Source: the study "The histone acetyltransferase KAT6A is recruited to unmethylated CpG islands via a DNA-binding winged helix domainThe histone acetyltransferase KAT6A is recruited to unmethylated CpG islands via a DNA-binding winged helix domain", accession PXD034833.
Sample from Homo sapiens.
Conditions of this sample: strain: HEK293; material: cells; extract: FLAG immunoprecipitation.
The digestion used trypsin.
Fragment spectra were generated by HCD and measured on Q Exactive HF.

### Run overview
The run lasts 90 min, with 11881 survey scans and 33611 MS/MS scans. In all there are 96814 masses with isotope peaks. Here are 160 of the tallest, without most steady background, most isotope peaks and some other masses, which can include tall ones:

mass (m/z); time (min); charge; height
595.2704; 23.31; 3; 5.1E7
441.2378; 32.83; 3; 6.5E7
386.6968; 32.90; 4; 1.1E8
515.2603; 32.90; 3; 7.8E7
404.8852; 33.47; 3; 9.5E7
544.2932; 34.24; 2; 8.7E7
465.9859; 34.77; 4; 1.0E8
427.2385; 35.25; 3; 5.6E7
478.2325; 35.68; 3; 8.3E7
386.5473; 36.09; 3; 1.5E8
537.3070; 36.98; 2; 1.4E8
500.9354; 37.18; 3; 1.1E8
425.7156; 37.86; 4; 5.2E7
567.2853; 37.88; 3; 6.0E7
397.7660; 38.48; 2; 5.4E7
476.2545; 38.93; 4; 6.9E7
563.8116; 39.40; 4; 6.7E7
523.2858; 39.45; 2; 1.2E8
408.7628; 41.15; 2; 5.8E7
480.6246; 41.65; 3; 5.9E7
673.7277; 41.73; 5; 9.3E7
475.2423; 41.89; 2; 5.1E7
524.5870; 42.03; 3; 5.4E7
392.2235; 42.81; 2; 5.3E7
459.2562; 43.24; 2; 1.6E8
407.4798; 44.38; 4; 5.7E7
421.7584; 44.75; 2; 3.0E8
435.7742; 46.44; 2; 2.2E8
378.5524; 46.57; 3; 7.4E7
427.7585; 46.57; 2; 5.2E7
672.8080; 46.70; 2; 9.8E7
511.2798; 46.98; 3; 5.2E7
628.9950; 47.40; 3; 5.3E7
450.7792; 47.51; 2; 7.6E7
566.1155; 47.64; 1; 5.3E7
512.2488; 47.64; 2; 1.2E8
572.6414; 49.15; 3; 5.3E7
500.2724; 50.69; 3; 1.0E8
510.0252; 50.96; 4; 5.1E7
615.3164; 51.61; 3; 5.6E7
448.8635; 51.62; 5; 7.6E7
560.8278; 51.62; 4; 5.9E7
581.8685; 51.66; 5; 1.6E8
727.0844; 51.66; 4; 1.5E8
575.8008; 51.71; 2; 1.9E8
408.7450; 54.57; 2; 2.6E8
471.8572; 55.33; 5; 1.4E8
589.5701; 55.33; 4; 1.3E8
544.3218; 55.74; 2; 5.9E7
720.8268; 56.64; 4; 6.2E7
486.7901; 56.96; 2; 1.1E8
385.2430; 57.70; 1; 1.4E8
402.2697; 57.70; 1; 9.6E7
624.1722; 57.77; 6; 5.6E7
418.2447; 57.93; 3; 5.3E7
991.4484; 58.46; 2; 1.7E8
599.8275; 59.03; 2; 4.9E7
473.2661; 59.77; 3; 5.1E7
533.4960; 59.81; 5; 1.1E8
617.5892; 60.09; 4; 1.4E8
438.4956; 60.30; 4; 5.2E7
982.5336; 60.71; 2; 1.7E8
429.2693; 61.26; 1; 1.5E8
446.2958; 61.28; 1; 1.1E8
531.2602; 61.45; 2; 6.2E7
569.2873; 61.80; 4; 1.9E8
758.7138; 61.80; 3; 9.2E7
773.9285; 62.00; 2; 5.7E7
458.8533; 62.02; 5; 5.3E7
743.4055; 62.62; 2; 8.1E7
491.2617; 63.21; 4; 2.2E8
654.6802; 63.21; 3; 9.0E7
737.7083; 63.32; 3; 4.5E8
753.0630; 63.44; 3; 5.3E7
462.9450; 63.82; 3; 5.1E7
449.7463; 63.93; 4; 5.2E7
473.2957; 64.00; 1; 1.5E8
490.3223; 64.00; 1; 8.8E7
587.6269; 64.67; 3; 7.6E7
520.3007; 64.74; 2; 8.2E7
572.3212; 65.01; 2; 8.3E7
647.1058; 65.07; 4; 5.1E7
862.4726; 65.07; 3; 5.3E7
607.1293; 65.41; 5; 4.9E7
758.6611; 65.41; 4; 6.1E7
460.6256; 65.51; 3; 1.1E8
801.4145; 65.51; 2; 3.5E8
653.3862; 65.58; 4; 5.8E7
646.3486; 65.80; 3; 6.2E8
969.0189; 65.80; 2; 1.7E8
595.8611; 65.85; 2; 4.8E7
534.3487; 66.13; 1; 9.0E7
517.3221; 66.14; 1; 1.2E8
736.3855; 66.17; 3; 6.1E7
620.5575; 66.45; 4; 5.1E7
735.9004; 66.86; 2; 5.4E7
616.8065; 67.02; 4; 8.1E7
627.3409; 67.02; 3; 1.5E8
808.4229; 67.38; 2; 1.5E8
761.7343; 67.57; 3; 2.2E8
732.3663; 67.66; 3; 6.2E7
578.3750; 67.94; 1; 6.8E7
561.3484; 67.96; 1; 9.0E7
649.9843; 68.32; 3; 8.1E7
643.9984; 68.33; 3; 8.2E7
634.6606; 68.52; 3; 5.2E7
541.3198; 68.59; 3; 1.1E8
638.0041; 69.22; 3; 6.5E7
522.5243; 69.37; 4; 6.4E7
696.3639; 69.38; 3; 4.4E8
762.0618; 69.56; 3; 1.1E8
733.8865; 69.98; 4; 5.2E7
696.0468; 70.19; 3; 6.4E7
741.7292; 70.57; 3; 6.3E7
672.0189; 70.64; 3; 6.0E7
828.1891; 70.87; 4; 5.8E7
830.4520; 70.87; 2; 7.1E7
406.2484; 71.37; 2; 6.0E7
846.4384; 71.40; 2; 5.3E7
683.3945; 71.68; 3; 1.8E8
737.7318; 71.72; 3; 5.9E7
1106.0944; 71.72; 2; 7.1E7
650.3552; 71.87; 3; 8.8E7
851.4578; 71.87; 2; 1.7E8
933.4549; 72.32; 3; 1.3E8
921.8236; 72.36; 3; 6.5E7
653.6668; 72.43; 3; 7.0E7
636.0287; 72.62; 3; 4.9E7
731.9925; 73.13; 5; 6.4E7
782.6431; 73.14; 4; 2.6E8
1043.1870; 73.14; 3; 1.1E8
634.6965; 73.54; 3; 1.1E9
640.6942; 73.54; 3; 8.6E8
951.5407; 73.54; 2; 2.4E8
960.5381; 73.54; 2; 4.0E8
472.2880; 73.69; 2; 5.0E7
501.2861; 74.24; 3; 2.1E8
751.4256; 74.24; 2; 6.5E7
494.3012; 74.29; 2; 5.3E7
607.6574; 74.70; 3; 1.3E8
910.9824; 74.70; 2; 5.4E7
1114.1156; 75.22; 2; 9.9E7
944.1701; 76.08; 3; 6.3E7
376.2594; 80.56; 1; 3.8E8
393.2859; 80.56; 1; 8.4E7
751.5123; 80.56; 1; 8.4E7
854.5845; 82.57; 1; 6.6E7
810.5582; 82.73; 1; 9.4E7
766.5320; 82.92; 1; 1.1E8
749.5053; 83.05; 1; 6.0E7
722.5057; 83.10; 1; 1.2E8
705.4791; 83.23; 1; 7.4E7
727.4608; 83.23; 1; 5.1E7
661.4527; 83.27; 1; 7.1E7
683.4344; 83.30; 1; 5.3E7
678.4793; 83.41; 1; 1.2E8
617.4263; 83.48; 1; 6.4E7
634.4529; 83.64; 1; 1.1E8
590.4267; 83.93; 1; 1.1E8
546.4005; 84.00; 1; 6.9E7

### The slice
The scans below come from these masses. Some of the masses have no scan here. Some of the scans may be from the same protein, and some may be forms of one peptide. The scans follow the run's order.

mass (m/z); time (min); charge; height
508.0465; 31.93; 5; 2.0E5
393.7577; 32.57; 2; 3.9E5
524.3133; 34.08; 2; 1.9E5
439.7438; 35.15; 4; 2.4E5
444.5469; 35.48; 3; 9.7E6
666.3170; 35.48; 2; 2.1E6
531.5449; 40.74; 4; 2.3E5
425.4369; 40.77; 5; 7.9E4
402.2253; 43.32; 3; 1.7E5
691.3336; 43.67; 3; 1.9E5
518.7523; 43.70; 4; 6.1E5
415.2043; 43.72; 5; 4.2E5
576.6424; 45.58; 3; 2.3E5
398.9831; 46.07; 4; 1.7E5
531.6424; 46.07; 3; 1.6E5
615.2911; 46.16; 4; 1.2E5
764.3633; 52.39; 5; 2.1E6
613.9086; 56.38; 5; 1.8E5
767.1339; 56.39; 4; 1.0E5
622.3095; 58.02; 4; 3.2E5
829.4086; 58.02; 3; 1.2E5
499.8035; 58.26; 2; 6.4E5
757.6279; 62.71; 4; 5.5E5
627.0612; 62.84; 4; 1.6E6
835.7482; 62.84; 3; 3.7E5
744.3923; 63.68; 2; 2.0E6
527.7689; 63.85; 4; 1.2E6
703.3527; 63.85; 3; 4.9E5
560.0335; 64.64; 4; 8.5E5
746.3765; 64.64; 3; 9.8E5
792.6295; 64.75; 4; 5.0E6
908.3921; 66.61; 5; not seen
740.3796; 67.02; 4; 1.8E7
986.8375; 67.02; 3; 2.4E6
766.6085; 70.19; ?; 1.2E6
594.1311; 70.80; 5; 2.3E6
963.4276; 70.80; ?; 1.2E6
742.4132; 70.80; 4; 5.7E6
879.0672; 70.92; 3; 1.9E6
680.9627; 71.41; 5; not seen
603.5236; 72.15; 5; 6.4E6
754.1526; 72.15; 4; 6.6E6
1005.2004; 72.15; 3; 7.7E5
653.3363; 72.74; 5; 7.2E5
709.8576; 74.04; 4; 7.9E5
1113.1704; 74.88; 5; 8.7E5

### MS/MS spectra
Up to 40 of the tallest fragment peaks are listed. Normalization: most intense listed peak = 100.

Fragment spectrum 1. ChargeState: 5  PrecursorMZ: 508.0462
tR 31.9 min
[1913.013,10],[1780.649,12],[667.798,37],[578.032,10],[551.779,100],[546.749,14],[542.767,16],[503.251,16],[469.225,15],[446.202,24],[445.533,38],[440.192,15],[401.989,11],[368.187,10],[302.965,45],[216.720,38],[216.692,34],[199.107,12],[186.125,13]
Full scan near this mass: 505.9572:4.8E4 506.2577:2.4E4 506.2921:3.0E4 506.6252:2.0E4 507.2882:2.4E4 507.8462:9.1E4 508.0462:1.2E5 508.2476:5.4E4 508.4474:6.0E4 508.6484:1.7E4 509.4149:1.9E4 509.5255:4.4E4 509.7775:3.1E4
Call: KQVDSEHMHQNVPTEEQRTNK at M+1
Conf.: low
Fragment matches:
503.251  y8²⁺
551.779  y9²⁺
368.187  y9³⁺
546.749  b9²⁺
667.798  b11²⁺
445.533  b11³⁺
542.767  y9-H2O²⁺
199.107  internal-PT

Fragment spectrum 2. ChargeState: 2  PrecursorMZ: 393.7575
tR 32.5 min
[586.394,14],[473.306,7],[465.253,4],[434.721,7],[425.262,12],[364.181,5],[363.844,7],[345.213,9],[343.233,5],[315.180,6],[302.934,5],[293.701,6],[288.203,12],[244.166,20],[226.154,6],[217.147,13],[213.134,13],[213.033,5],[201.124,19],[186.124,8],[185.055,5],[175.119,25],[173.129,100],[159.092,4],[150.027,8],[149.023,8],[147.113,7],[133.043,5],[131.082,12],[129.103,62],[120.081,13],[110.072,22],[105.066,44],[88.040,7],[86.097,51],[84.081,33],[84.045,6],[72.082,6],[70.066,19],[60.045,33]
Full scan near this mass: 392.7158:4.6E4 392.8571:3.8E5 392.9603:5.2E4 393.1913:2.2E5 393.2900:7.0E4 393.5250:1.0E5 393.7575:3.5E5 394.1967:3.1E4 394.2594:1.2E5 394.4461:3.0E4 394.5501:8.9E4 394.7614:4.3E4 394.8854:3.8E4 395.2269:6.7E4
Call: SIIKTPK
Conf.: very high
Fragment matches:
147.113  y1
244.166  y2
345.213  y3
473.306  y4
586.394  y5
293.701  y5²⁺
201.124  b2
129.103  y1-H2O
226.154  y2-H2O
60.045  a1
173.129  a2
343.233  internal-IKT
70.066  imm(P)
84.081  imm(K-NH3)
86.097  imm(L/I)

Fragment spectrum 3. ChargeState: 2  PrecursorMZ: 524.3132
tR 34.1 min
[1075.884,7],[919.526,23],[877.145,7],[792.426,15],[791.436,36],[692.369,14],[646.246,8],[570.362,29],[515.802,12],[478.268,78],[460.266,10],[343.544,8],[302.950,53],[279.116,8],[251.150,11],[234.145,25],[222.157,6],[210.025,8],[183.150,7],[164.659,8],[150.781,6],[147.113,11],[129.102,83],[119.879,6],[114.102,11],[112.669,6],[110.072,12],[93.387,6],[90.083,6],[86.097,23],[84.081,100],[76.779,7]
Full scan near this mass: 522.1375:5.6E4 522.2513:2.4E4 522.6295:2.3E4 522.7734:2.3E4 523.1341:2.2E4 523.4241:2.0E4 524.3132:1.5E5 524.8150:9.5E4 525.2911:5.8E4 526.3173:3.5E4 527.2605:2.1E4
Call: KKVVDPFSK
Conf.: very high
Fragment matches:
147.113  y1
234.145  y2
478.268  y4
692.369  y6
791.436  y7
919.526  y8
460.266  y8²⁺
570.362  b5
129.102  y1-H2O
515.802  parent-NH3²⁺
84.081  imm(K-NH3)

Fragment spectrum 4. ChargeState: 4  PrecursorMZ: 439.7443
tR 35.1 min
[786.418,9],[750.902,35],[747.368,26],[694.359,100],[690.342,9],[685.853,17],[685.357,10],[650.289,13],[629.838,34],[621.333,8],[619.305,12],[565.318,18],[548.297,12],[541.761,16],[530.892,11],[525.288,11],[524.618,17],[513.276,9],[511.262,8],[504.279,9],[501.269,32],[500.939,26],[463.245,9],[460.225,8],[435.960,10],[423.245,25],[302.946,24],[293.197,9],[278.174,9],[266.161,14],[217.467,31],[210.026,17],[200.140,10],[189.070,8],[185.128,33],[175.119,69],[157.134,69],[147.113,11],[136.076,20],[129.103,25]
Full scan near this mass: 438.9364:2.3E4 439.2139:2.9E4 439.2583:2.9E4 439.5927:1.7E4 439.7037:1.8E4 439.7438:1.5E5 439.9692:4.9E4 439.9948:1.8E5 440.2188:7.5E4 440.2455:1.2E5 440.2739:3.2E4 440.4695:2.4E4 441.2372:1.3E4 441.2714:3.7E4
Call: LAALEEQRMEGKKPR
Conf.: very high
Fragment matches:
175.119  y1
293.197  y5²⁺
565.318  y9²⁺
629.838  y10²⁺
694.359  y11²⁺
463.245  y11³⁺
750.902  y12²⁺
500.939  y12³⁺
786.418  y13²⁺
524.618  y13³⁺
548.297  y14³⁺
185.128  b2
621.333  y10-NH3²⁺
685.357  y11-H2O²⁺
685.853  y11-NH3²⁺
157.134  a2
501.269  y12³⁺+i

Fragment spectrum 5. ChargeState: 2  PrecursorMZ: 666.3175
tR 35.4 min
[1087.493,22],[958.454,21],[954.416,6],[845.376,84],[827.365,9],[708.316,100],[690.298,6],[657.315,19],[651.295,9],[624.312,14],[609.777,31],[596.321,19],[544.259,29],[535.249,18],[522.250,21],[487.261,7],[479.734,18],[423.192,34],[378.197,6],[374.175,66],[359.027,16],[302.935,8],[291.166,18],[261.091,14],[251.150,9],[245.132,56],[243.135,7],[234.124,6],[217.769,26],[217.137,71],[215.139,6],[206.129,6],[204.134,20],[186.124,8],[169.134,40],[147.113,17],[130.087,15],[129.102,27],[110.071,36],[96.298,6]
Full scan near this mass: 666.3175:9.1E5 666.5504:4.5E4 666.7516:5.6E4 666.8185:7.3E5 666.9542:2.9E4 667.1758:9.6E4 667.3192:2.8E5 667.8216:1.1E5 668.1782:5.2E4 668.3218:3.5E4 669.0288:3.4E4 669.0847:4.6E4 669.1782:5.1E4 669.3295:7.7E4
Call: LMELHGEGSSSGK
Conf.: very high
Fragment matches:
147.113  y1
204.134  y2
291.166  y3
378.197  y4
522.250  y6
651.295  y7
708.316  y8
845.376  y9
423.192  y9²⁺
958.454  y10
479.734  y10²⁺
1087.493  y11
544.259  y11²⁺
609.777  y12²⁺
245.132  b2
374.175  b3
487.261  b4
624.312  b5
129.102  y1-H2O
130.087  y1-NH3
186.124  y2-H2O
690.298  y8-H2O
827.365  y9-H2O
535.249  y11-H2O²⁺
217.137  a2
596.321  a5
657.315  parent-H2O²⁺
215.139  internal-EL-CO
243.135  internal-EL
251.150  internal-LH
261.091  internal-ME
110.071  imm(H)

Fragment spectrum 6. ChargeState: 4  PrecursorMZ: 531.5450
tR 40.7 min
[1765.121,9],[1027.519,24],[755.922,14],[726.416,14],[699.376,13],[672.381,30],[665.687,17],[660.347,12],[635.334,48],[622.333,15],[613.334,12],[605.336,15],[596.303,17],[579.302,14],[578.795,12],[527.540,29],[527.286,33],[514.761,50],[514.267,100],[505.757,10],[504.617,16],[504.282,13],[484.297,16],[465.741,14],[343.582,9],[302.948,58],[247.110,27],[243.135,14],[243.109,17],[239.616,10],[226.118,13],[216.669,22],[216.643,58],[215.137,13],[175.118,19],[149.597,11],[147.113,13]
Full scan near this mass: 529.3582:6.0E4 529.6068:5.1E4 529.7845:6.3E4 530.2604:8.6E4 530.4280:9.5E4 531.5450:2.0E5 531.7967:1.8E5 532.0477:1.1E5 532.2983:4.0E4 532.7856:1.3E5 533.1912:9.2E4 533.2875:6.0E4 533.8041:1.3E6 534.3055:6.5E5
Call: KNQIEIKLEPPQRNNSSK
Conf.: very high
Fragment matches:
147.113  y1
465.741  y8²⁺
1027.519  y9
514.267  y9²⁺
578.795  y10²⁺
635.334  y11²⁺
699.376  y12²⁺
755.922  y13²⁺
504.282  y13³⁺
665.687  y17³⁺
484.297  b4
613.334  b5
726.416  b6
505.757  y9-NH3²⁺
226.118  b2-NH3
596.303  b5-NH3
527.286  parent-NH3⁴⁺
215.137  internal-IE-CO
243.109  internal-NQ
243.135  internal-IE
504.617  y13³⁺+i
527.540  parent-NH3⁴⁺+i

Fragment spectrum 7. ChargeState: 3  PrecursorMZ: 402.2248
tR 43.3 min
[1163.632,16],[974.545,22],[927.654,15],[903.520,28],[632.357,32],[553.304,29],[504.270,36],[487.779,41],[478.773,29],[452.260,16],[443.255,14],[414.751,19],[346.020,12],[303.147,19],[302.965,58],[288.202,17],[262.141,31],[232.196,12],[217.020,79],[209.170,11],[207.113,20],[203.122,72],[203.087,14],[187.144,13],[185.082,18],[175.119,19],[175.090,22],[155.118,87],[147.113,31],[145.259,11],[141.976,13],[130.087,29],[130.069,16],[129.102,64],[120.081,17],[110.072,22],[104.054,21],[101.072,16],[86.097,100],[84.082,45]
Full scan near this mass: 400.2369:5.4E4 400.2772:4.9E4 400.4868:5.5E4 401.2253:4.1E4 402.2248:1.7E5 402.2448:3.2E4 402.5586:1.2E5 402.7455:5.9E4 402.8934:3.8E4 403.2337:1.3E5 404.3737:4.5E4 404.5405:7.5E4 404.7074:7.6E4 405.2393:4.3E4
Call: VMAGTLKLEDK
Conf.: very high
Fragment matches:
147.113  y1
262.141  y2
504.270  y4
632.357  y5
903.520  y8
452.260  y8²⁺
974.545  y9
487.779  y9²⁺
553.304  y10²⁺
129.102  y1-H2O
130.087  y1-NH3
414.751  y7-H2O²⁺
443.255  y8-H2O²⁺
478.773  y9-H2O²⁺
203.122  a2
175.090  internal-MA-CO
203.087  internal-MA
84.082  imm(K-NH3)
86.097  imm(L/I)
104.054  imm(M)

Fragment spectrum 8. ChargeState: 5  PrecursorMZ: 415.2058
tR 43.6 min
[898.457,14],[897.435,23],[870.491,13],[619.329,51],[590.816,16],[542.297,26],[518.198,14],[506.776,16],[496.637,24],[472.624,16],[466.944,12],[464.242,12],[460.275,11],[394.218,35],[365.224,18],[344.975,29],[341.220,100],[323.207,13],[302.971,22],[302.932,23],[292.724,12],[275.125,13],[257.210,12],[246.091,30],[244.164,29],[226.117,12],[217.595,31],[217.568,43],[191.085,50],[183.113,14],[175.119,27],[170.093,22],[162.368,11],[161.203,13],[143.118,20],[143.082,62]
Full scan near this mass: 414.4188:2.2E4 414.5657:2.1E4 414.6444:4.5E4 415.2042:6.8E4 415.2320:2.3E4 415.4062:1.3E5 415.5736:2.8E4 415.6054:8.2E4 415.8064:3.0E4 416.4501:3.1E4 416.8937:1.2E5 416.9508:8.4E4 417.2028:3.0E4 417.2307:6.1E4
Call: NMSGQVSMGPAFIHHHPPK
Conf.: high
Fragment matches:
244.164  y2
341.220  y3
506.776  y8²⁺
542.297  y9²⁺
590.816  y10²⁺
394.218  y10³⁺
619.329  y11²⁺
246.091  b2
518.198  b5
323.207  y3-H2O
226.117  internal-GPA

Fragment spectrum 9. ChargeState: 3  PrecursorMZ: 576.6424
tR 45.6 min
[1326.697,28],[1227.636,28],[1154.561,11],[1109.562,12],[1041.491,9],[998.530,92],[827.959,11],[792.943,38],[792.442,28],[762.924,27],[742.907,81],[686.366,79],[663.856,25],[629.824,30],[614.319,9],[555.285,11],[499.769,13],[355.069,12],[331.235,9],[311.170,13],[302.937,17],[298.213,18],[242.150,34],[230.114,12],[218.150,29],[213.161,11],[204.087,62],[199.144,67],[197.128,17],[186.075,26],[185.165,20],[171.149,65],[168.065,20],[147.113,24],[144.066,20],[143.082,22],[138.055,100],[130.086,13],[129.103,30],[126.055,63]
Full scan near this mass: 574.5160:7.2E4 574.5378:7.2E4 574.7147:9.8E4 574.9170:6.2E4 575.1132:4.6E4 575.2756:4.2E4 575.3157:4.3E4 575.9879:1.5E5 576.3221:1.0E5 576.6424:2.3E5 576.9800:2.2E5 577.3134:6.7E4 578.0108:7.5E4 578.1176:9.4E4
Call: unassigned

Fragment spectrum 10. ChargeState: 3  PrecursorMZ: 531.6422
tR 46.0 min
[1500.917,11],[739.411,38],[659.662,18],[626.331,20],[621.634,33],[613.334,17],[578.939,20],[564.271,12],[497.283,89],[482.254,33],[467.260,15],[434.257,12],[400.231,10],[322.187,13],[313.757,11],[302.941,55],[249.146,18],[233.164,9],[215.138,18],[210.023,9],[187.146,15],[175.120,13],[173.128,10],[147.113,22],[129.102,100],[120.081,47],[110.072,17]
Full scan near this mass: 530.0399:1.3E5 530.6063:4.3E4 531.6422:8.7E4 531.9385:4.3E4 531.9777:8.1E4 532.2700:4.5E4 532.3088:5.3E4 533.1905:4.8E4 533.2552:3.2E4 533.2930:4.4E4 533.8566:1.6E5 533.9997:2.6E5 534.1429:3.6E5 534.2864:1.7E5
Compared with scan 6, the neutral mass is about 530.25 Da lighter. Recurring here: that scan's b5. Shifted by that mass, divided by the ion's charge: scan 6's y9 to 497.283 (y4 here), y9²⁺ to 249.146 (y4²⁺ here), y12²⁺ to 434.257 (y7²⁺ here).
Call: KNQIEIKLEPPQR
Conf.: very high
Fragment matches:
175.120  y1
400.231  y3
497.283  y4
249.146  y4²⁺
626.331  y5
739.411  y6
434.257  y7²⁺
613.334  b5
467.260  b4-NH3

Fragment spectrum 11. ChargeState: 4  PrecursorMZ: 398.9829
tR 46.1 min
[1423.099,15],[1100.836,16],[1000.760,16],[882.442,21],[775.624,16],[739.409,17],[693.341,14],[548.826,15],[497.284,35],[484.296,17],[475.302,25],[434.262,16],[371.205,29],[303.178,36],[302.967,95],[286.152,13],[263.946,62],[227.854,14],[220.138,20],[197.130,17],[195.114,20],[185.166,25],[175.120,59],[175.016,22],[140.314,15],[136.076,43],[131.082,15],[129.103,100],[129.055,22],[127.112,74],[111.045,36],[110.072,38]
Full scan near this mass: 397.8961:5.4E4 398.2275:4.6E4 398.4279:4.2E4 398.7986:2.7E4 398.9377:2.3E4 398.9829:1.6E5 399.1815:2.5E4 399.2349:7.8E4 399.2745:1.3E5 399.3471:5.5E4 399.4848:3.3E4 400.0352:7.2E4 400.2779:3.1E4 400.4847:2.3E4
The same neutral mass as scan 10, at another charge and at about the same time. Shared peaks include that scan's y1, y4, y6 and y7²⁺.
Call: KNQIEIKLEPPQR
Conf.: very high
Fragment matches:
175.120  y1
303.178  y2
497.284  y4
739.409  y6
434.262  y7²⁺
371.205  b3
484.296  b4
548.826  b9²⁺
286.152  y2-NH3
475.302  b8-H2O²⁺

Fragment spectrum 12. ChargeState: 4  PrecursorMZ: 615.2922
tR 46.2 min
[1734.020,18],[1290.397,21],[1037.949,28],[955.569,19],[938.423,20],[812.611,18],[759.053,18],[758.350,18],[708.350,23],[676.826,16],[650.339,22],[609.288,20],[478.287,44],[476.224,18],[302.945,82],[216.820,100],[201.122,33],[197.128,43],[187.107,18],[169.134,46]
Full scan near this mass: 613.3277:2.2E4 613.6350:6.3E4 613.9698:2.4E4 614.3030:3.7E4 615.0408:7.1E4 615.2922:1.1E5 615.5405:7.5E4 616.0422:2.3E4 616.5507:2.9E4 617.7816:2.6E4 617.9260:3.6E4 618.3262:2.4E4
Call: SVPVTVDDDDDDNDPENRIAKK at M+1
Conf.: low
Fragment matches:
955.569  y8
478.287  y8²⁺
650.339  y11²⁺
1037.949  y18²⁺
187.107  b2

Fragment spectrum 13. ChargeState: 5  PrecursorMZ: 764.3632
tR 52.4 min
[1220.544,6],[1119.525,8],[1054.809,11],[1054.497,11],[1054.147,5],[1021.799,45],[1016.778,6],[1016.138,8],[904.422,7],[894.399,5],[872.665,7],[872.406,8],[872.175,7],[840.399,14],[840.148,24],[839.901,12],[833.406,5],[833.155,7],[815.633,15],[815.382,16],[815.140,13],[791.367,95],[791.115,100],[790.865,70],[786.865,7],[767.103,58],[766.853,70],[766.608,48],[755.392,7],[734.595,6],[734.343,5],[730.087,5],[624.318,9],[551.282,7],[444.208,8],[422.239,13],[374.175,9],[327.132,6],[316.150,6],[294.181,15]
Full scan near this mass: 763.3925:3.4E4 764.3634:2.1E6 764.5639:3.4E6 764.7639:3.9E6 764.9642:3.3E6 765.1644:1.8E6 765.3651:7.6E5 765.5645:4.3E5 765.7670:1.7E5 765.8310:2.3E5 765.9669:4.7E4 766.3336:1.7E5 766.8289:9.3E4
Call: LMELHGEGSSSGKATGDETGAKVERADGYEPPVQESV
Conf.: low
Fragment matches:
755.392  y7
374.175  b3
624.318  b5
791.367  b24³⁺
1021.799  b30³⁺
1054.147  b31³⁺
1119.525  b33³⁺
316.150  y3-H2O
444.208  y4-H2O
734.343  b15-H2O²⁺
294.181  internal-PPV
422.239  internal-PPVQ
551.282  internal-PPVQE

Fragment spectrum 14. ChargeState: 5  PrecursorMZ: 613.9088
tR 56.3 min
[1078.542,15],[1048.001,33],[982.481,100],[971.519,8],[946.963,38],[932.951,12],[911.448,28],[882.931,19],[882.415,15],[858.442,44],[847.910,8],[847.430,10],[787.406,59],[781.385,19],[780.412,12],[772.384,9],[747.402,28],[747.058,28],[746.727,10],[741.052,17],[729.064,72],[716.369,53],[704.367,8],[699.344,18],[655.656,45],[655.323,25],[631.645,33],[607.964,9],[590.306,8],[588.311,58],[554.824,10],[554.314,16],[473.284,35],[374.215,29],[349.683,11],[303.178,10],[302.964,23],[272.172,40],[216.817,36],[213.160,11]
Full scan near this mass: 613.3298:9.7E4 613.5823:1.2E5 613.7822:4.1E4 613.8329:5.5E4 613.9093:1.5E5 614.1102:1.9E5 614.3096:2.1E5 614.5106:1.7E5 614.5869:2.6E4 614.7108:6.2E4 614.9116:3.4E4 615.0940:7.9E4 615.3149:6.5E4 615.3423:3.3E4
Call: VTGGMKVKADRDESSPYAAMLAAQDVAQR
Conf.: high
Fragment matches:
303.178  y2
374.215  y3
473.284  y4
588.311  y5
716.369  y6
787.406  y7
858.442  y8
971.519  y9
781.385  b15²⁺
911.448  b17²⁺
607.964  b17³⁺
946.963  b18²⁺
631.645  b18³⁺
982.481  b19²⁺
655.323  b19³⁺
1048.001  b20²⁺
699.344  y6-NH3
349.683  y6-H2O²⁺
772.384  b15-H2O²⁺
655.656  b19³⁺+i

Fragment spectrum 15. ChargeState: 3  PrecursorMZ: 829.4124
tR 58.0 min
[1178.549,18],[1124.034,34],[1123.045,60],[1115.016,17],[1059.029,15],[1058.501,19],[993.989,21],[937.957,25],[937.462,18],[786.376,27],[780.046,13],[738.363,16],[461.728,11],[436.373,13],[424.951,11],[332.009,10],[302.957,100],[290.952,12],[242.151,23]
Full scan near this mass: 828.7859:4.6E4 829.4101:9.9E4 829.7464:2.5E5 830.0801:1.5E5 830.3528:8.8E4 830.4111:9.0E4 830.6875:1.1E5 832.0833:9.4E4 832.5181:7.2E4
Call: IQEELSALRAEHQQDSEDLFK
Conf.: high
Fragment matches:
738.363  y6
937.462  y16²⁺
993.989  y17²⁺
1058.501  y18²⁺
1123.045  y19²⁺
242.151  b2
1178.549  y20-NH3²⁺
937.957  y16²⁺+i

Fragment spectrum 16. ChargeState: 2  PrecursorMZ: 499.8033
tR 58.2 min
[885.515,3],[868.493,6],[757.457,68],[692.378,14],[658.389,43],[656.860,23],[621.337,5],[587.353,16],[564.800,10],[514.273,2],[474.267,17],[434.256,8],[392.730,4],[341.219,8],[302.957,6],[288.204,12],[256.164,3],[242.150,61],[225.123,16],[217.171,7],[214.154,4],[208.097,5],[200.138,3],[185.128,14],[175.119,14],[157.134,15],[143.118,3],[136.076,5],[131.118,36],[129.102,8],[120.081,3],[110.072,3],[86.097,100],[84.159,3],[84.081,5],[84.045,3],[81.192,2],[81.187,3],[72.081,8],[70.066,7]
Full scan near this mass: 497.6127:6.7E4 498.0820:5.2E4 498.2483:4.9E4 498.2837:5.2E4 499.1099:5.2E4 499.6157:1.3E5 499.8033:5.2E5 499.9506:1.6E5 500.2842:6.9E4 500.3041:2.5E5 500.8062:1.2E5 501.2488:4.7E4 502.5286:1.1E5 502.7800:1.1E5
Call: LQVALGELR
Conf.: very high
Fragment matches:
175.119  y1
288.204  y2
474.267  y4
587.353  y5
658.389  y6
757.457  y7
885.515  y8
242.150  b2
341.219  b3
868.493  y8-NH3
434.256  y8-H2O²⁺
225.123  b2-NH3
214.154  a2
157.134  internal-AL-CO
185.128  internal-AL
72.081  imm(V)
84.045  imm(E-H2O)
86.097  imm(L/I)

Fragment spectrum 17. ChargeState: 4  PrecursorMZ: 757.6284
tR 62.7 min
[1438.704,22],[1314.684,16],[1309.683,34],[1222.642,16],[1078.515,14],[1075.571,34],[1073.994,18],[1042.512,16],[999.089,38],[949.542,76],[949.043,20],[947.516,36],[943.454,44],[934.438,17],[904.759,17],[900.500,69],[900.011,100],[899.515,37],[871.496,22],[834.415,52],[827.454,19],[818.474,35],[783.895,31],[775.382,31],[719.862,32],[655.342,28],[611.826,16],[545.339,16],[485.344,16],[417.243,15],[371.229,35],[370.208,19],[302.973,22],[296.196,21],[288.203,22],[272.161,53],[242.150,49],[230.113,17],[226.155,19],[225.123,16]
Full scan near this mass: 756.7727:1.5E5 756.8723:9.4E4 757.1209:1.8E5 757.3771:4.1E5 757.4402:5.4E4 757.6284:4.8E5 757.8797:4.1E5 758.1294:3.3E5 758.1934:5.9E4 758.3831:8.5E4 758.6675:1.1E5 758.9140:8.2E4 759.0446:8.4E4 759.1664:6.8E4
Call: IQQLKSEWQSMTQESFQESSVKELR at M+1
Conf.: very high
Fragment matches:
288.203  y2
417.243  y3
545.339  y4
818.474  y7
947.516  y8
1075.571  y9
1222.642  y10
611.826  y10²⁺
1309.683  y11
655.342  y11²⁺
1438.704  y12
719.862  y12²⁺
783.895  y13²⁺
834.415  y14²⁺
943.454  y16²⁺
242.150  b2
370.208  b3
827.454  b7
775.382  y13-NH3²⁺
934.438  y16-H2O²⁺
225.123  b2-NH3
230.113  internal-TQ
371.229  internal-KEL

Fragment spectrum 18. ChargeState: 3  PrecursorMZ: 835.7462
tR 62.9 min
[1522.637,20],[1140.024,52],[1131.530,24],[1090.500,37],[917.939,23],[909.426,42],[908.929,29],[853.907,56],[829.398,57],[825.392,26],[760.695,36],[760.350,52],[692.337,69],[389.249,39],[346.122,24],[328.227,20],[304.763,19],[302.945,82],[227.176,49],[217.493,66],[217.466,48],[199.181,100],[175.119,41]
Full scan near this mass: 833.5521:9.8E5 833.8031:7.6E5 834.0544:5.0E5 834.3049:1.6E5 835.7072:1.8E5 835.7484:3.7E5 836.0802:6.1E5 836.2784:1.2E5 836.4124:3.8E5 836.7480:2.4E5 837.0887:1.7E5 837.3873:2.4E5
Call: LITEDVQGKNCLTNFHGMDLTR
Conf.: high
Fragment matches:
175.119  y1
389.249  y3
692.337  y6
829.398  y7
1090.500  y9
825.392  y14²⁺
853.907  y15²⁺
917.939  y16²⁺
1140.024  y20²⁺
760.350  y20³⁺
227.176  b2
328.227  b3
908.929  y16-H2O²⁺
909.426  y16-NH3²⁺
1131.530  y20-NH3²⁺
199.181  a2
346.122  internal-TED

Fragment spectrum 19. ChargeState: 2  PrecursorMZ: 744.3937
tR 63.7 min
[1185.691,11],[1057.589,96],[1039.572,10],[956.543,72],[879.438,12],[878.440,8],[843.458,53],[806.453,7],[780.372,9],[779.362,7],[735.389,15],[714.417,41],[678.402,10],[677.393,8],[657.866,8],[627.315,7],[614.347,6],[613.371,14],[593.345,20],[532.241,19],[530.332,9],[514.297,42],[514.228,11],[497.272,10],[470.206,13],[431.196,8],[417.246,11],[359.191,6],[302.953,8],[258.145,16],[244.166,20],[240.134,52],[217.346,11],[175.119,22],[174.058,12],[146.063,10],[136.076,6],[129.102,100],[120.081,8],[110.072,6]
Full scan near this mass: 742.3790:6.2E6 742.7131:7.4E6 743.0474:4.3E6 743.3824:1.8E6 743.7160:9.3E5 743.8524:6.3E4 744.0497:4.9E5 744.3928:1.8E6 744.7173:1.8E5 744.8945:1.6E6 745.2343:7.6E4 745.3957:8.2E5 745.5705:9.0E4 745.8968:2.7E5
Call: (ac)-MEKTLETVPLER
Conf.: very high
Fragment matches:
175.119  y1
417.246  y3
514.297  y4
613.371  y5
714.417  y6
843.458  y7
956.543  y8
1057.589  y9
1185.691  y10
593.345  y10²⁺
657.866  y11²⁺
174.058  b1
431.196  b3
532.241  b4
497.272  y4-NH3
1039.572  y9-H2O
514.228  b4-H2O
627.315  b5-H2O
146.063  a1
735.389  parent-H2O²⁺
240.134  internal-EK-H2O
258.145  internal-EK
359.191  internal-EKT

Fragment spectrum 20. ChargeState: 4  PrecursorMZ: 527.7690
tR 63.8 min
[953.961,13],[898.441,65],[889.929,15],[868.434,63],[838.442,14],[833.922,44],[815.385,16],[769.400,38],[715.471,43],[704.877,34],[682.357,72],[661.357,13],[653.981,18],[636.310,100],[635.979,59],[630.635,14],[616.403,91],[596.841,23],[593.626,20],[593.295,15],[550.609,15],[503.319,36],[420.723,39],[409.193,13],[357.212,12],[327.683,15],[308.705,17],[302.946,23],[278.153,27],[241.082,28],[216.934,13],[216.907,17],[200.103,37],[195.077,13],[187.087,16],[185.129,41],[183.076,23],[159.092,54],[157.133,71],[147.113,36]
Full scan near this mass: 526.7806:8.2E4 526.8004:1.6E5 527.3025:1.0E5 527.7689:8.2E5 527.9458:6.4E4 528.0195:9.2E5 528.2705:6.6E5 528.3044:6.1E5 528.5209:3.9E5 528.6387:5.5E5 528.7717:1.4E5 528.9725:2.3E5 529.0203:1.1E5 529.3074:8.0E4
Call: LAQEEESEAKRLAIMMMK
Conf.: very high
Fragment matches:
147.113  y1
278.153  y2
409.193  y3
596.841  y10²⁺
661.357  y11²⁺
704.877  y12²⁺
769.400  y13²⁺
833.922  y14²⁺
898.441  y15²⁺
185.129  b2
636.310  b11²⁺
889.929  y15-NH3²⁺
953.961  y16-NH3²⁺
157.133  a2
200.103  internal-AQ

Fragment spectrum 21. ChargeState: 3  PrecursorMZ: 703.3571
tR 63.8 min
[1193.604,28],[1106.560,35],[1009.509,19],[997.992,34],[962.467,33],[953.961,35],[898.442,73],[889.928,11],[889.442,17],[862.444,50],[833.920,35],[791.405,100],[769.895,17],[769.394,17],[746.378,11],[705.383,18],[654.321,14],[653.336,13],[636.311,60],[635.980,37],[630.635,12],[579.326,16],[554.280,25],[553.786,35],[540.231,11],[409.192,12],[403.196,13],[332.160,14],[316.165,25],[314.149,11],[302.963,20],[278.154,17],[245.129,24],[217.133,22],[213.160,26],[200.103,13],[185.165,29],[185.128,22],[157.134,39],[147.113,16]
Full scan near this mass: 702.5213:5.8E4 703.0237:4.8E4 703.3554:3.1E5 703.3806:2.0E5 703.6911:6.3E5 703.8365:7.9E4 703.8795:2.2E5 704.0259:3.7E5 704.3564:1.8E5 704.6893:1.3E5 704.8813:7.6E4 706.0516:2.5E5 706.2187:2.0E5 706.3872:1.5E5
Same neutral mass as scan 20, at another charge and at about the same time. Shared peaks include scan 20's b2, b11²⁺, y1, y2, y3, y13²⁺, y14²⁺ and y15²⁺.
Call: LAQEEESEAKRLAIMMMK
Conf.: very high
Fragment matches:
147.113  y1
278.154  y2
409.192  y3
540.231  y4
769.394  y13²⁺
833.920  y14²⁺
898.442  y15²⁺
962.467  y16²⁺
997.992  y17²⁺
185.128  b2
636.311  b11²⁺
889.442  y15-H2O²⁺
889.928  y15-NH3²⁺
953.961  y16-NH3²⁺
157.134  a2
200.103  internal-AQ
769.895  y13²⁺+i

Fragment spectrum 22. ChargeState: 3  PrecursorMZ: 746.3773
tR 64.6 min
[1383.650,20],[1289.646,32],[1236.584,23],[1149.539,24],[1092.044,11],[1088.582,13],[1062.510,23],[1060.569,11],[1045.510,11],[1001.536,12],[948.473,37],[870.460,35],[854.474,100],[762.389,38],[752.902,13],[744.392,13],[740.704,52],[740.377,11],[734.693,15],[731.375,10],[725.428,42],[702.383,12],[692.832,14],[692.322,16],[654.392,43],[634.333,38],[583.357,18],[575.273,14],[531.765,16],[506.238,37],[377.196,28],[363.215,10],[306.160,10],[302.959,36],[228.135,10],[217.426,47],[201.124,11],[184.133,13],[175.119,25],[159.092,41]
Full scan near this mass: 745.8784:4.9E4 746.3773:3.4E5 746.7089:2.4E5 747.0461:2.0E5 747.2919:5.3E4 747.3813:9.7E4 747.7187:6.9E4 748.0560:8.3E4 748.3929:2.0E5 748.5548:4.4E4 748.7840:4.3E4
Call: RLEALAAEFSSNWQKEAMR
Conf.: very high
Fragment matches:
175.119  y1
306.160  y2
377.196  y3
506.238  y4
634.333  y5
762.389  y6
948.473  y7
1062.510  y8
531.765  y8²⁺
1149.539  y9
575.273  y9²⁺
1236.584  y10
1383.650  y11
692.322  y11²⁺
583.357  b5
654.392  b6
725.428  b7
363.215  b7²⁺
854.474  b8
1001.536  b9
1088.582  b10
1289.646  b12
744.392  y6-H2O
740.377  parent-H2O³⁺
740.704  parent-NH3³⁺
159.092  imm(W)

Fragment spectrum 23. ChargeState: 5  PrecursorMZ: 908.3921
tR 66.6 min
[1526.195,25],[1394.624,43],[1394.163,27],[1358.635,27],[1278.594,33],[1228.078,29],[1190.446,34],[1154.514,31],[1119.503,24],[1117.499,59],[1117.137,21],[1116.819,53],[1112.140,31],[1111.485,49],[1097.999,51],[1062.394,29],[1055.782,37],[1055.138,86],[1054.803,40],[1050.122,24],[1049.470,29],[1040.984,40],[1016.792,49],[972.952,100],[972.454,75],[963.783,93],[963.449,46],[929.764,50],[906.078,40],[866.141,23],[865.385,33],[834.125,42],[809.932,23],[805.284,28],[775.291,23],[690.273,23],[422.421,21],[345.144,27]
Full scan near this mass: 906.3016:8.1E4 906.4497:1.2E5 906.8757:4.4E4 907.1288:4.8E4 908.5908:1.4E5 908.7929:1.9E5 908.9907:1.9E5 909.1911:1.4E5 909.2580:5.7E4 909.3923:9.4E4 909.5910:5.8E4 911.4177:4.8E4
Call: TQDTEDDEGAQWNC(cam)TAC(cam)TFLNHPALIRC(cam)EQC(cam)EMPRHF
Conf.: high
Fragment matches:
972.454  y15²⁺
1040.984  y16²⁺
1097.999  y17²⁺
1228.078  y19²⁺
1278.594  y20²⁺
1358.635  y21²⁺
906.078  y21³⁺
1394.163  y22²⁺
929.764  y22³⁺
963.449  y23³⁺
1016.792  y24³⁺
1054.803  y25³⁺
1116.819  y26³⁺
345.144  b3
805.284  b7
1062.394  b10
1190.446  b11
963.783  y23³⁺+i
972.952  y15²⁺+i
1055.138  y25³⁺+i

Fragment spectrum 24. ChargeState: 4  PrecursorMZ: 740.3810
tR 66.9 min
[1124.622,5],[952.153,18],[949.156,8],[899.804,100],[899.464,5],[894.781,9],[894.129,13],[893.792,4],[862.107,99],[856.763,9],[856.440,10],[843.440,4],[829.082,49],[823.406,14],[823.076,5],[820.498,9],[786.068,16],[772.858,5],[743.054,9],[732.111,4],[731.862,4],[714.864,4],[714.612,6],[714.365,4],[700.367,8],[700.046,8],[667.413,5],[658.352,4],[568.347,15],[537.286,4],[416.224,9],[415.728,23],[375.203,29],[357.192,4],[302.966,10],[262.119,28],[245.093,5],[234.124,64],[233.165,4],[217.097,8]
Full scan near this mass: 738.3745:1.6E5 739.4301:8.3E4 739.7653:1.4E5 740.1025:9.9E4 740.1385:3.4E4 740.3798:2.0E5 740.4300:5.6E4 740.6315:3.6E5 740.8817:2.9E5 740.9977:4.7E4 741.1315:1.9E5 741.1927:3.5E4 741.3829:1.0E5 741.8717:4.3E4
Call: NFLVEEEQRQLQELEKDEREQLR
Conf.: high
Fragment matches:
415.728  y6²⁺
537.286  y8²⁺
658.352  y10²⁺
843.440  y13²⁺
743.054  y17³⁺
786.068  y18³⁺
829.082  y19³⁺
862.107  y20³⁺
899.804  y21³⁺
262.119  b2
375.203  b3
714.365  y11-NH3²⁺
245.093  b2-NH3
357.192  b3-H2O
234.124  a2
714.864  y11-NH3²⁺+i

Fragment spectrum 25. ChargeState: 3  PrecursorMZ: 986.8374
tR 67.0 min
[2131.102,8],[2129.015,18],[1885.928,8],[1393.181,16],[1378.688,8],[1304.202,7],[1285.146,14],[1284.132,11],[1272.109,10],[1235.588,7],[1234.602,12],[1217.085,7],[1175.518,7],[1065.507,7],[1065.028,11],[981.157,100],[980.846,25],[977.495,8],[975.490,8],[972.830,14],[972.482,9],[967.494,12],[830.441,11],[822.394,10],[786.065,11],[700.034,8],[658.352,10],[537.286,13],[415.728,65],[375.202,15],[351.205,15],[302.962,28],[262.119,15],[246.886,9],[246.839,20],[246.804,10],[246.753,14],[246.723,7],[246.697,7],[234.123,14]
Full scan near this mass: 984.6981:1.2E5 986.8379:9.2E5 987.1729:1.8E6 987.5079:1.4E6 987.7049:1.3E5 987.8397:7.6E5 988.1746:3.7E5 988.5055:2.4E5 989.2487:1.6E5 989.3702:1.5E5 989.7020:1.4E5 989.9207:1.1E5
The same neutral mass as scan 24, in a different charge state and at about the same time. Shared peaks include scan 24's b2, b3, y6²⁺, y8²⁺ and y10²⁺.
Call: NFLVEEEQRQLQELEKDEREQLR
Conf.: high
Fragment matches:
351.205  y5²⁺
830.441  y6
415.728  y6²⁺
537.286  y8²⁺
658.352  y10²⁺
262.119  b2
375.202  b3
822.394  b13²⁺
1885.928  b15
2129.015  b17
1065.028  b17²⁺
1272.109  b20²⁺
1234.602  y19-NH3²⁺
1284.132  y20-NH3²⁺
234.123  a2
980.846  parent-H2O³⁺
981.157  parent-NH3³⁺

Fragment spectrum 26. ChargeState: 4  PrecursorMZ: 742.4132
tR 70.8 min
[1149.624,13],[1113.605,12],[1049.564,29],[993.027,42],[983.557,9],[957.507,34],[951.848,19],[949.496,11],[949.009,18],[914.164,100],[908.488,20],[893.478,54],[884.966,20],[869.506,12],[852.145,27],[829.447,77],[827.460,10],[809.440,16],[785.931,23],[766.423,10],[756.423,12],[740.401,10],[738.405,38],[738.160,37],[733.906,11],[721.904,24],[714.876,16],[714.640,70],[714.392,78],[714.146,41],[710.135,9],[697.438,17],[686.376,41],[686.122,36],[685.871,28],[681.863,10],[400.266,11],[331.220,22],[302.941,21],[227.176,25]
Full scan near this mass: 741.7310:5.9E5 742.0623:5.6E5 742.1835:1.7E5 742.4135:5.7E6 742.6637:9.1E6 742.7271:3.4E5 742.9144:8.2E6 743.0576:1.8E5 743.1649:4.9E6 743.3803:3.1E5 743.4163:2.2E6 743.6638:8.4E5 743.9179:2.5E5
Call: ILGEKEAKLAQQSQALQELISELDRR
Conf.: very high
Fragment matches:
331.220  y2
686.376  y11²⁺
721.904  y12²⁺
785.931  y13²⁺
829.447  y14²⁺
893.478  y15²⁺
957.507  y16²⁺
993.027  y17²⁺
1049.564  y18²⁺
1113.605  y19²⁺
766.423  y20³⁺
809.440  y21³⁺
852.145  y22³⁺
914.164  y24³⁺
685.871  y24⁴⁺
951.848  y25³⁺
714.146  y25⁴⁺
227.176  b2
869.506  b8
983.557  y8-H2O
884.966  y15-NH3²⁺
738.160  parent-NH3⁴⁺
686.122  y24⁴⁺+i
714.392  y25⁴⁺+i
714.640  y25⁴⁺+2i
738.405  parent-NH3⁴⁺+i

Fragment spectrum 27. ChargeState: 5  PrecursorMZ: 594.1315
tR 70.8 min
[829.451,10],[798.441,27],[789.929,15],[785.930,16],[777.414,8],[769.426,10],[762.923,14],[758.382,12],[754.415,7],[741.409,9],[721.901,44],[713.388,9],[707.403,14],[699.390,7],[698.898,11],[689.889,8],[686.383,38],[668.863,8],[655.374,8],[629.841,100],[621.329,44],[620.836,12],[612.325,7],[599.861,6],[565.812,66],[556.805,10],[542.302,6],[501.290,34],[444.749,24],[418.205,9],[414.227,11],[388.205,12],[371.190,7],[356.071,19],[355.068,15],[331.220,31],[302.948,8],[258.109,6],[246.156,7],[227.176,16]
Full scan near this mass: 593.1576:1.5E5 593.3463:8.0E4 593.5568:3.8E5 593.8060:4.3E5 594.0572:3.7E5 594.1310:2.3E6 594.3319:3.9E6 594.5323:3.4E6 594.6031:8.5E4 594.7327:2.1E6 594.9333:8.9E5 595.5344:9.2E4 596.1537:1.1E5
Same neutral mass as scan 26, in a different charge state and at about the same time. Shared peaks include that scan's b2, y2, y11²⁺, y12²⁺, y13²⁺ and y14²⁺.
Call: ILGEKEAKLAQQSQALQELISELDRR
Conf.: high
Fragment matches:
331.220  y2
388.205  y6²⁺
444.749  y7²⁺
501.290  y8²⁺
565.812  y9²⁺
629.841  y10²⁺
686.383  y11²⁺
721.901  y12²⁺
785.930  y13²⁺
829.451  y14²⁺
227.176  b2
741.409  b7
655.374  b12²⁺
698.898  b13²⁺
762.923  b14²⁺
798.441  b15²⁺
542.302  y4-NH3
758.382  y6-NH3
556.805  y9-H2O²⁺
620.836  y10-H2O²⁺
621.329  y10-NH3²⁺
713.388  y12-NH3²⁺
777.414  y13-NH3²⁺
689.889  b13-H2O²⁺
754.415  b14-NH3²⁺
789.929  b15-NH3²⁺
258.109  internal-QE
371.190  internal-LQE

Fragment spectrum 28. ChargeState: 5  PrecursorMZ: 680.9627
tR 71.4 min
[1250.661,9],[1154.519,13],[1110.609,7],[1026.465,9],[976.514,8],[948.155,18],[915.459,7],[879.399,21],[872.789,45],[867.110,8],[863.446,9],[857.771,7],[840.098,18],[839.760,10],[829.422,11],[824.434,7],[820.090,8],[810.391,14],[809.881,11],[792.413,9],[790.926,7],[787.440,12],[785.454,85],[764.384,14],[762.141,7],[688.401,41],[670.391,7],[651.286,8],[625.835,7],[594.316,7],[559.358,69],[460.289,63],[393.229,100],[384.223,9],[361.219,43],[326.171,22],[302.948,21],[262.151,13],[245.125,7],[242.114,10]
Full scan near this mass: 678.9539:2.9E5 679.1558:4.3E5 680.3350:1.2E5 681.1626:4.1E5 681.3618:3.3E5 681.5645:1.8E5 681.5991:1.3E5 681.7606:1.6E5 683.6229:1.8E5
Call: (ac)-AQGSHQIDFQVLHDLRQKFPEVPEVVVSR
Conf.: very high
Fragment matches:
262.151  y2
361.219  y3
460.289  y4
559.358  y5
688.401  y6
785.454  y7
393.229  y7²⁺
1110.609  y10
242.114  b2
651.286  b6
879.399  b8
1026.465  b9
1154.519  b10
809.881  b14²⁺
839.760  b21³⁺
872.789  b22³⁺
948.155  b24³⁺
245.125  y2-NH3
670.391  y6-H2O
384.223  y7-H2O²⁺
326.171  internal-PEV
840.098  b21³⁺+i

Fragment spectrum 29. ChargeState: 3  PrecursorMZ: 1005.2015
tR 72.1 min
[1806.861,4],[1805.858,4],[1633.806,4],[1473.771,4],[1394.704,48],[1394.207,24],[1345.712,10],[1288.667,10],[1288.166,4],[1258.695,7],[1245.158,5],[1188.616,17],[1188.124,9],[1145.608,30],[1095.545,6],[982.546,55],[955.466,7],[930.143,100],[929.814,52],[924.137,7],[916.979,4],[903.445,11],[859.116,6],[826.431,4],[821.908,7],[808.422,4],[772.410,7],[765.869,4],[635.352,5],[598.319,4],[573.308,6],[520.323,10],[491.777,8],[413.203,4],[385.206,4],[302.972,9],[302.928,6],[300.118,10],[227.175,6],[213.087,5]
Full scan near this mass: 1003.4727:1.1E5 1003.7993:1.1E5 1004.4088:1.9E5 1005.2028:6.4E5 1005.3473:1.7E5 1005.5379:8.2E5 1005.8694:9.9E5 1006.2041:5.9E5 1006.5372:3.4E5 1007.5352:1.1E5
Call: LIPDSIGKDIEKAC(cam)QSIYPLHDVFVR
Conf.: very high
Fragment matches:
520.323  y4
635.352  y5
772.410  y6
982.546  y8
491.777  y8²⁺
1145.608  y9
573.308  y9²⁺
1258.695  y10
1345.712  y11
1473.771  y12
1633.806  y13
916.979  y15²⁺
1095.545  y18²⁺
1188.124  y20²⁺
1288.166  y22²⁺
1394.207  y24²⁺
929.814  y24³⁺
227.175  b2
826.431  b15-NH3²⁺
1288.667  b23-NH3²⁺
213.087  internal-PD
300.118  internal-PDS
413.203  internal-IPDS
598.319  internal-PDSIGK
930.143  y24³⁺+i
1188.616  y20²⁺+i
1394.704  y24²⁺+i

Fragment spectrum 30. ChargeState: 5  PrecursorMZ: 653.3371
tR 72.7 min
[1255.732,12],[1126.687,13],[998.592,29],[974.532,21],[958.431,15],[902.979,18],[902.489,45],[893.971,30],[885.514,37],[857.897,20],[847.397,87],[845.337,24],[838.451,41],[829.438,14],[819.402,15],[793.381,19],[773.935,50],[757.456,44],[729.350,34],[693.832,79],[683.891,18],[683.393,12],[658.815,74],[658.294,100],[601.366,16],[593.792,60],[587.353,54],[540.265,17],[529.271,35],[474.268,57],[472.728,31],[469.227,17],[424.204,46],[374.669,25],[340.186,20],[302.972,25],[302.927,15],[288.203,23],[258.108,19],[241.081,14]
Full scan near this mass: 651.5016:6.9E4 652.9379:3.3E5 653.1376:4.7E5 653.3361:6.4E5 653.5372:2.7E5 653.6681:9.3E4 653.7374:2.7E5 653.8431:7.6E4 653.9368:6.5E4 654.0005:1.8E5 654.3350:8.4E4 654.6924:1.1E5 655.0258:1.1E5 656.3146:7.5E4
Call: HRDHAMVPLEEAAQEYQEKLQVALGELR at M+2
Conf.: very high
Fragment matches:
288.203  y2
474.268  y4
587.353  y5
757.456  y7
885.514  y8
998.592  y9
1126.687  y10
1255.732  y11
773.935  y13²⁺
838.451  y14²⁺
902.489  y15²⁺
374.669  b6²⁺
847.397  b7
424.204  b7²⁺
472.728  b8²⁺
529.271  b9²⁺
593.792  b10²⁺
693.832  b12²⁺
729.350  b13²⁺
793.381  b14²⁺
857.897  b15²⁺
683.393  y12-H2O²⁺
683.891  y12-NH3²⁺
829.438  y14-H2O²⁺
893.971  y15-NH3²⁺
819.402  a7
258.108  internal-QE
340.186  internal-PLE
469.227  internal-PLEE
540.265  internal-PLEEA

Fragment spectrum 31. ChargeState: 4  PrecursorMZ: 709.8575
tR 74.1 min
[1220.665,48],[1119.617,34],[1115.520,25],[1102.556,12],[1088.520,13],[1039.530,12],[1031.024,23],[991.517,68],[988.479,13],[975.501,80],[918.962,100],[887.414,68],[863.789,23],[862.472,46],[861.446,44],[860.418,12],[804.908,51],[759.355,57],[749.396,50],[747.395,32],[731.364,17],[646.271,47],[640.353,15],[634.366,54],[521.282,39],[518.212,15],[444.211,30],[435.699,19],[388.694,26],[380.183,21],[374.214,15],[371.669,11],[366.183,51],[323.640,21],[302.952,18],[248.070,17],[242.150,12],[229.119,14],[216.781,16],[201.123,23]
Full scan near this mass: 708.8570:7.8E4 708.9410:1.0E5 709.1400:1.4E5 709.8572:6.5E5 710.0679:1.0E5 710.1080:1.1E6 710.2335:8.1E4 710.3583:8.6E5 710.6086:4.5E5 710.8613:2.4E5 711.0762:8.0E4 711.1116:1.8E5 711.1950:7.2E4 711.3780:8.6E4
Call: SC(cam)NRQLQIDIDC(cam)LTKEIDLFQAR
Conf.: very high
Fragment matches:
374.214  y3
521.282  y4
634.366  y5
749.396  y6
862.472  y7
991.517  y8
1119.617  y9
1220.665  y10
747.395  y12²⁺
804.908  y13²⁺
861.446  y14²⁺
918.962  y15²⁺
975.501  y16²⁺
1039.530  y17²⁺
863.789  y21³⁺
248.070  b2
518.212  b4
646.271  b5
323.640  b5²⁺
759.355  b6
380.183  b6²⁺
887.414  b7
444.211  b7²⁺
1115.520  b9
1031.024  y17-NH3²⁺
371.669  b6-NH3²⁺
435.699  b7-NH3²⁺
731.364  a6
201.123  internal-ID-CO
229.119  internal-ID
242.150  internal-QL

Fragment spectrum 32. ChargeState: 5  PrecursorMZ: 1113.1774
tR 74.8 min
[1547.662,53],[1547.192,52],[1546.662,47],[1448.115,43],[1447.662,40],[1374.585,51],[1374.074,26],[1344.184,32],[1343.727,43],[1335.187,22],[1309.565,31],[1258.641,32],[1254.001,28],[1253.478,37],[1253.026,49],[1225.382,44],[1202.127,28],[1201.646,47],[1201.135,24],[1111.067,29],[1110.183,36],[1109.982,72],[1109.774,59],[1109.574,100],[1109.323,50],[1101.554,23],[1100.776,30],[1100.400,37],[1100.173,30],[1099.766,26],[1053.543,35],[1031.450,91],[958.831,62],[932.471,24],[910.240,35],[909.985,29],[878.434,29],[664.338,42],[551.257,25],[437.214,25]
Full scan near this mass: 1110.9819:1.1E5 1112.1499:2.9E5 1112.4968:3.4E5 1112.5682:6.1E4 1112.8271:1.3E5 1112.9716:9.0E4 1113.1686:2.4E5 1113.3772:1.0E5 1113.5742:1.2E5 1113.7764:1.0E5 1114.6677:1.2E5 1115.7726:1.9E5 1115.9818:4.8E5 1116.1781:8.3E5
Call: unassigned

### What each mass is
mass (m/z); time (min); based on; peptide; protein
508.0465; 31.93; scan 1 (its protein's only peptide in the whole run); KQVDSEHMHQNVPTEEQRTNK at M+1 (uncertain); ATRX, if the peptide is right (rests on one peptide)
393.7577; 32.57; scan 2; SIIKTPK; TAB2 (or a close relative)
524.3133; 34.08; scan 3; KKVVDPFSK; RPS3A
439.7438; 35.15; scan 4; LAALEEQRMEGKKPR; PES1
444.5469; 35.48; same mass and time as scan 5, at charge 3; LMELHGEGSSSGK; RPS3A
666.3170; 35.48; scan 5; LMELHGEGSSSGK; RPS3A
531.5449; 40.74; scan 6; KNQIEIKLEPPQRNNSSK; TAB2
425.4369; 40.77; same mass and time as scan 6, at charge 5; KNQIEIKLEPPQRNNSSK; TAB2
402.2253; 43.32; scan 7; VMAGTLKLEDK; PES1
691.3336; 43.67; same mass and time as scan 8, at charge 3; NMSGQVSMGPAFIHHHPPK; TAB2
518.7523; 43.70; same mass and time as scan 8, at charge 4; NMSGQVSMGPAFIHHHPPK; TAB2
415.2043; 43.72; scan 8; NMSGQVSMGPAFIHHHPPK; TAB2
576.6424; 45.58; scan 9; unlabelled; -
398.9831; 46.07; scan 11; KNQIEIKLEPPQR; TAB2
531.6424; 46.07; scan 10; KNQIEIKLEPPQR; TAB2
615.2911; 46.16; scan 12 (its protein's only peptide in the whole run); SVPVTVDDDDDDNDPENRIAKK at M+1 (uncertain); ATRX, if the peptide is right (rests on one peptide)
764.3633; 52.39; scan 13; LMELHGEGSSSGKATGDETGAKVERADGYEPPVQESV (uncertain); RPS3A, if the peptide is right
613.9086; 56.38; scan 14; VTGGMKVKADRDESSPYAAMLAAQDVAQR; RPS14
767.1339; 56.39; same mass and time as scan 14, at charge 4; VTGGMKVKADRDESSPYAAMLAAQDVAQR; RPS14
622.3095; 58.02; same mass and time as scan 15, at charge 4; IQEELSALRAEHQQDSEDLFK; SUN2
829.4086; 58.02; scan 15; IQEELSALRAEHQQDSEDLFK; SUN2
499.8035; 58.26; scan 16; LQVALGELR; TRIM21
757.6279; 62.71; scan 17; IQQLKSEWQSMTQESFQESSVKELR at M+1; SUN2
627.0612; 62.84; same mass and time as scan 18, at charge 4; LITEDVQGKNCLTNFHGMDLTR; RPS3A
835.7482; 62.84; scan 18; LITEDVQGKNCLTNFHGMDLTR; RPS3A
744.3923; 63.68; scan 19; (ac)-MEKTLETVPLER; HNRNPA2B1
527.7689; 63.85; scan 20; LAQEEESEAKRLAIMMMK; PES1
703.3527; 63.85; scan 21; LAQEEESEAKRLAIMMMK; PES1
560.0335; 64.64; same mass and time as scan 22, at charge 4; RLEALAAEFSSNWQKEAMR; SUN2
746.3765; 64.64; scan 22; RLEALAAEFSSNWQKEAMR; SUN2
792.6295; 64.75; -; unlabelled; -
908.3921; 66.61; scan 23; TQDTEDDEGAQWNC(cam)TAC(cam)TFLNHPALIRC(cam)EQC(cam)EMPRHF; TAB2
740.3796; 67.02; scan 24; NFLVEEEQRQLQELEKDEREQLR; TRIM21
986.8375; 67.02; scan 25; NFLVEEEQRQLQELEKDEREQLR; TRIM21
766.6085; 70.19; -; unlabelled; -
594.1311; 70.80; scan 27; ILGEKEAKLAQQSQALQELISELDRR; TRIM21
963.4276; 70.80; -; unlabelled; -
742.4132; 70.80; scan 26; ILGEKEAKLAQQSQALQELISELDRR; TRIM21
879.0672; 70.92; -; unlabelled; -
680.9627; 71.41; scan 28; (ac)-AQGSHQIDFQVLHDLRQKFPEVPEVVVSR; TAB2
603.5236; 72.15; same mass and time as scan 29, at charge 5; LIPDSIGKDIEKAC(cam)QSIYPLHDVFVR; RPS3A
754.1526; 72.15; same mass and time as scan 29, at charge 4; LIPDSIGKDIEKAC(cam)QSIYPLHDVFVR; RPS3A
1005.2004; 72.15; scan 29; LIPDSIGKDIEKAC(cam)QSIYPLHDVFVR; RPS3A
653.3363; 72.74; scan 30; HRDHAMVPLEEAAQEYQEKLQVALGELR at M+2; TRIM21
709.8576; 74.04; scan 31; SC(cam)NRQLQIDIDC(cam)LTKEIDLFQAR; TAB2
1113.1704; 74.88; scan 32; unlabelled; -

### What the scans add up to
- Scans 2, 6, 8, 10, 11, 23, 28 and 31: 7 peptides of TGF-beta-activated kinase 1 and MAP3K7-binding protein 2 (TAB2, Q9NYJ8). These scans cover residues 2-30, 323-340, 421-439, 597-619 and 650-693 of its 693 residues. 1 of the peptides could also come from a close relative.
- Scans 3, 5, 18 and 29: 4 peptides of Small ribosomal subunit protein eS1 (RPS3A, P61247). These scans cover residues 19-27, 86-107, 188-213 and 228-240 of its 264 residues. Scan 13 may belong here too.
- Scans 4, 7, 20 and 21: 3 peptides of Pescadillo homolog (PES1, O00541). These scans cover residues 496-521 and 524-541 of its 588 residues.
- Scans 15, 17 and 22: 3 peptides of SUN domain-containing protein 2 (SUN2, Q9UH99). These scans cover residues 286-304, 355-375 and 388-412 of its 717 residues.
- Scans 16, 24, 25, 26, 27 and 30: 4 peptides of E3 ubiquitin-protein ligase TRIM21 (TRIM21, P19474). These scans cover residues 120-147 and 187-235 of its 475 residues.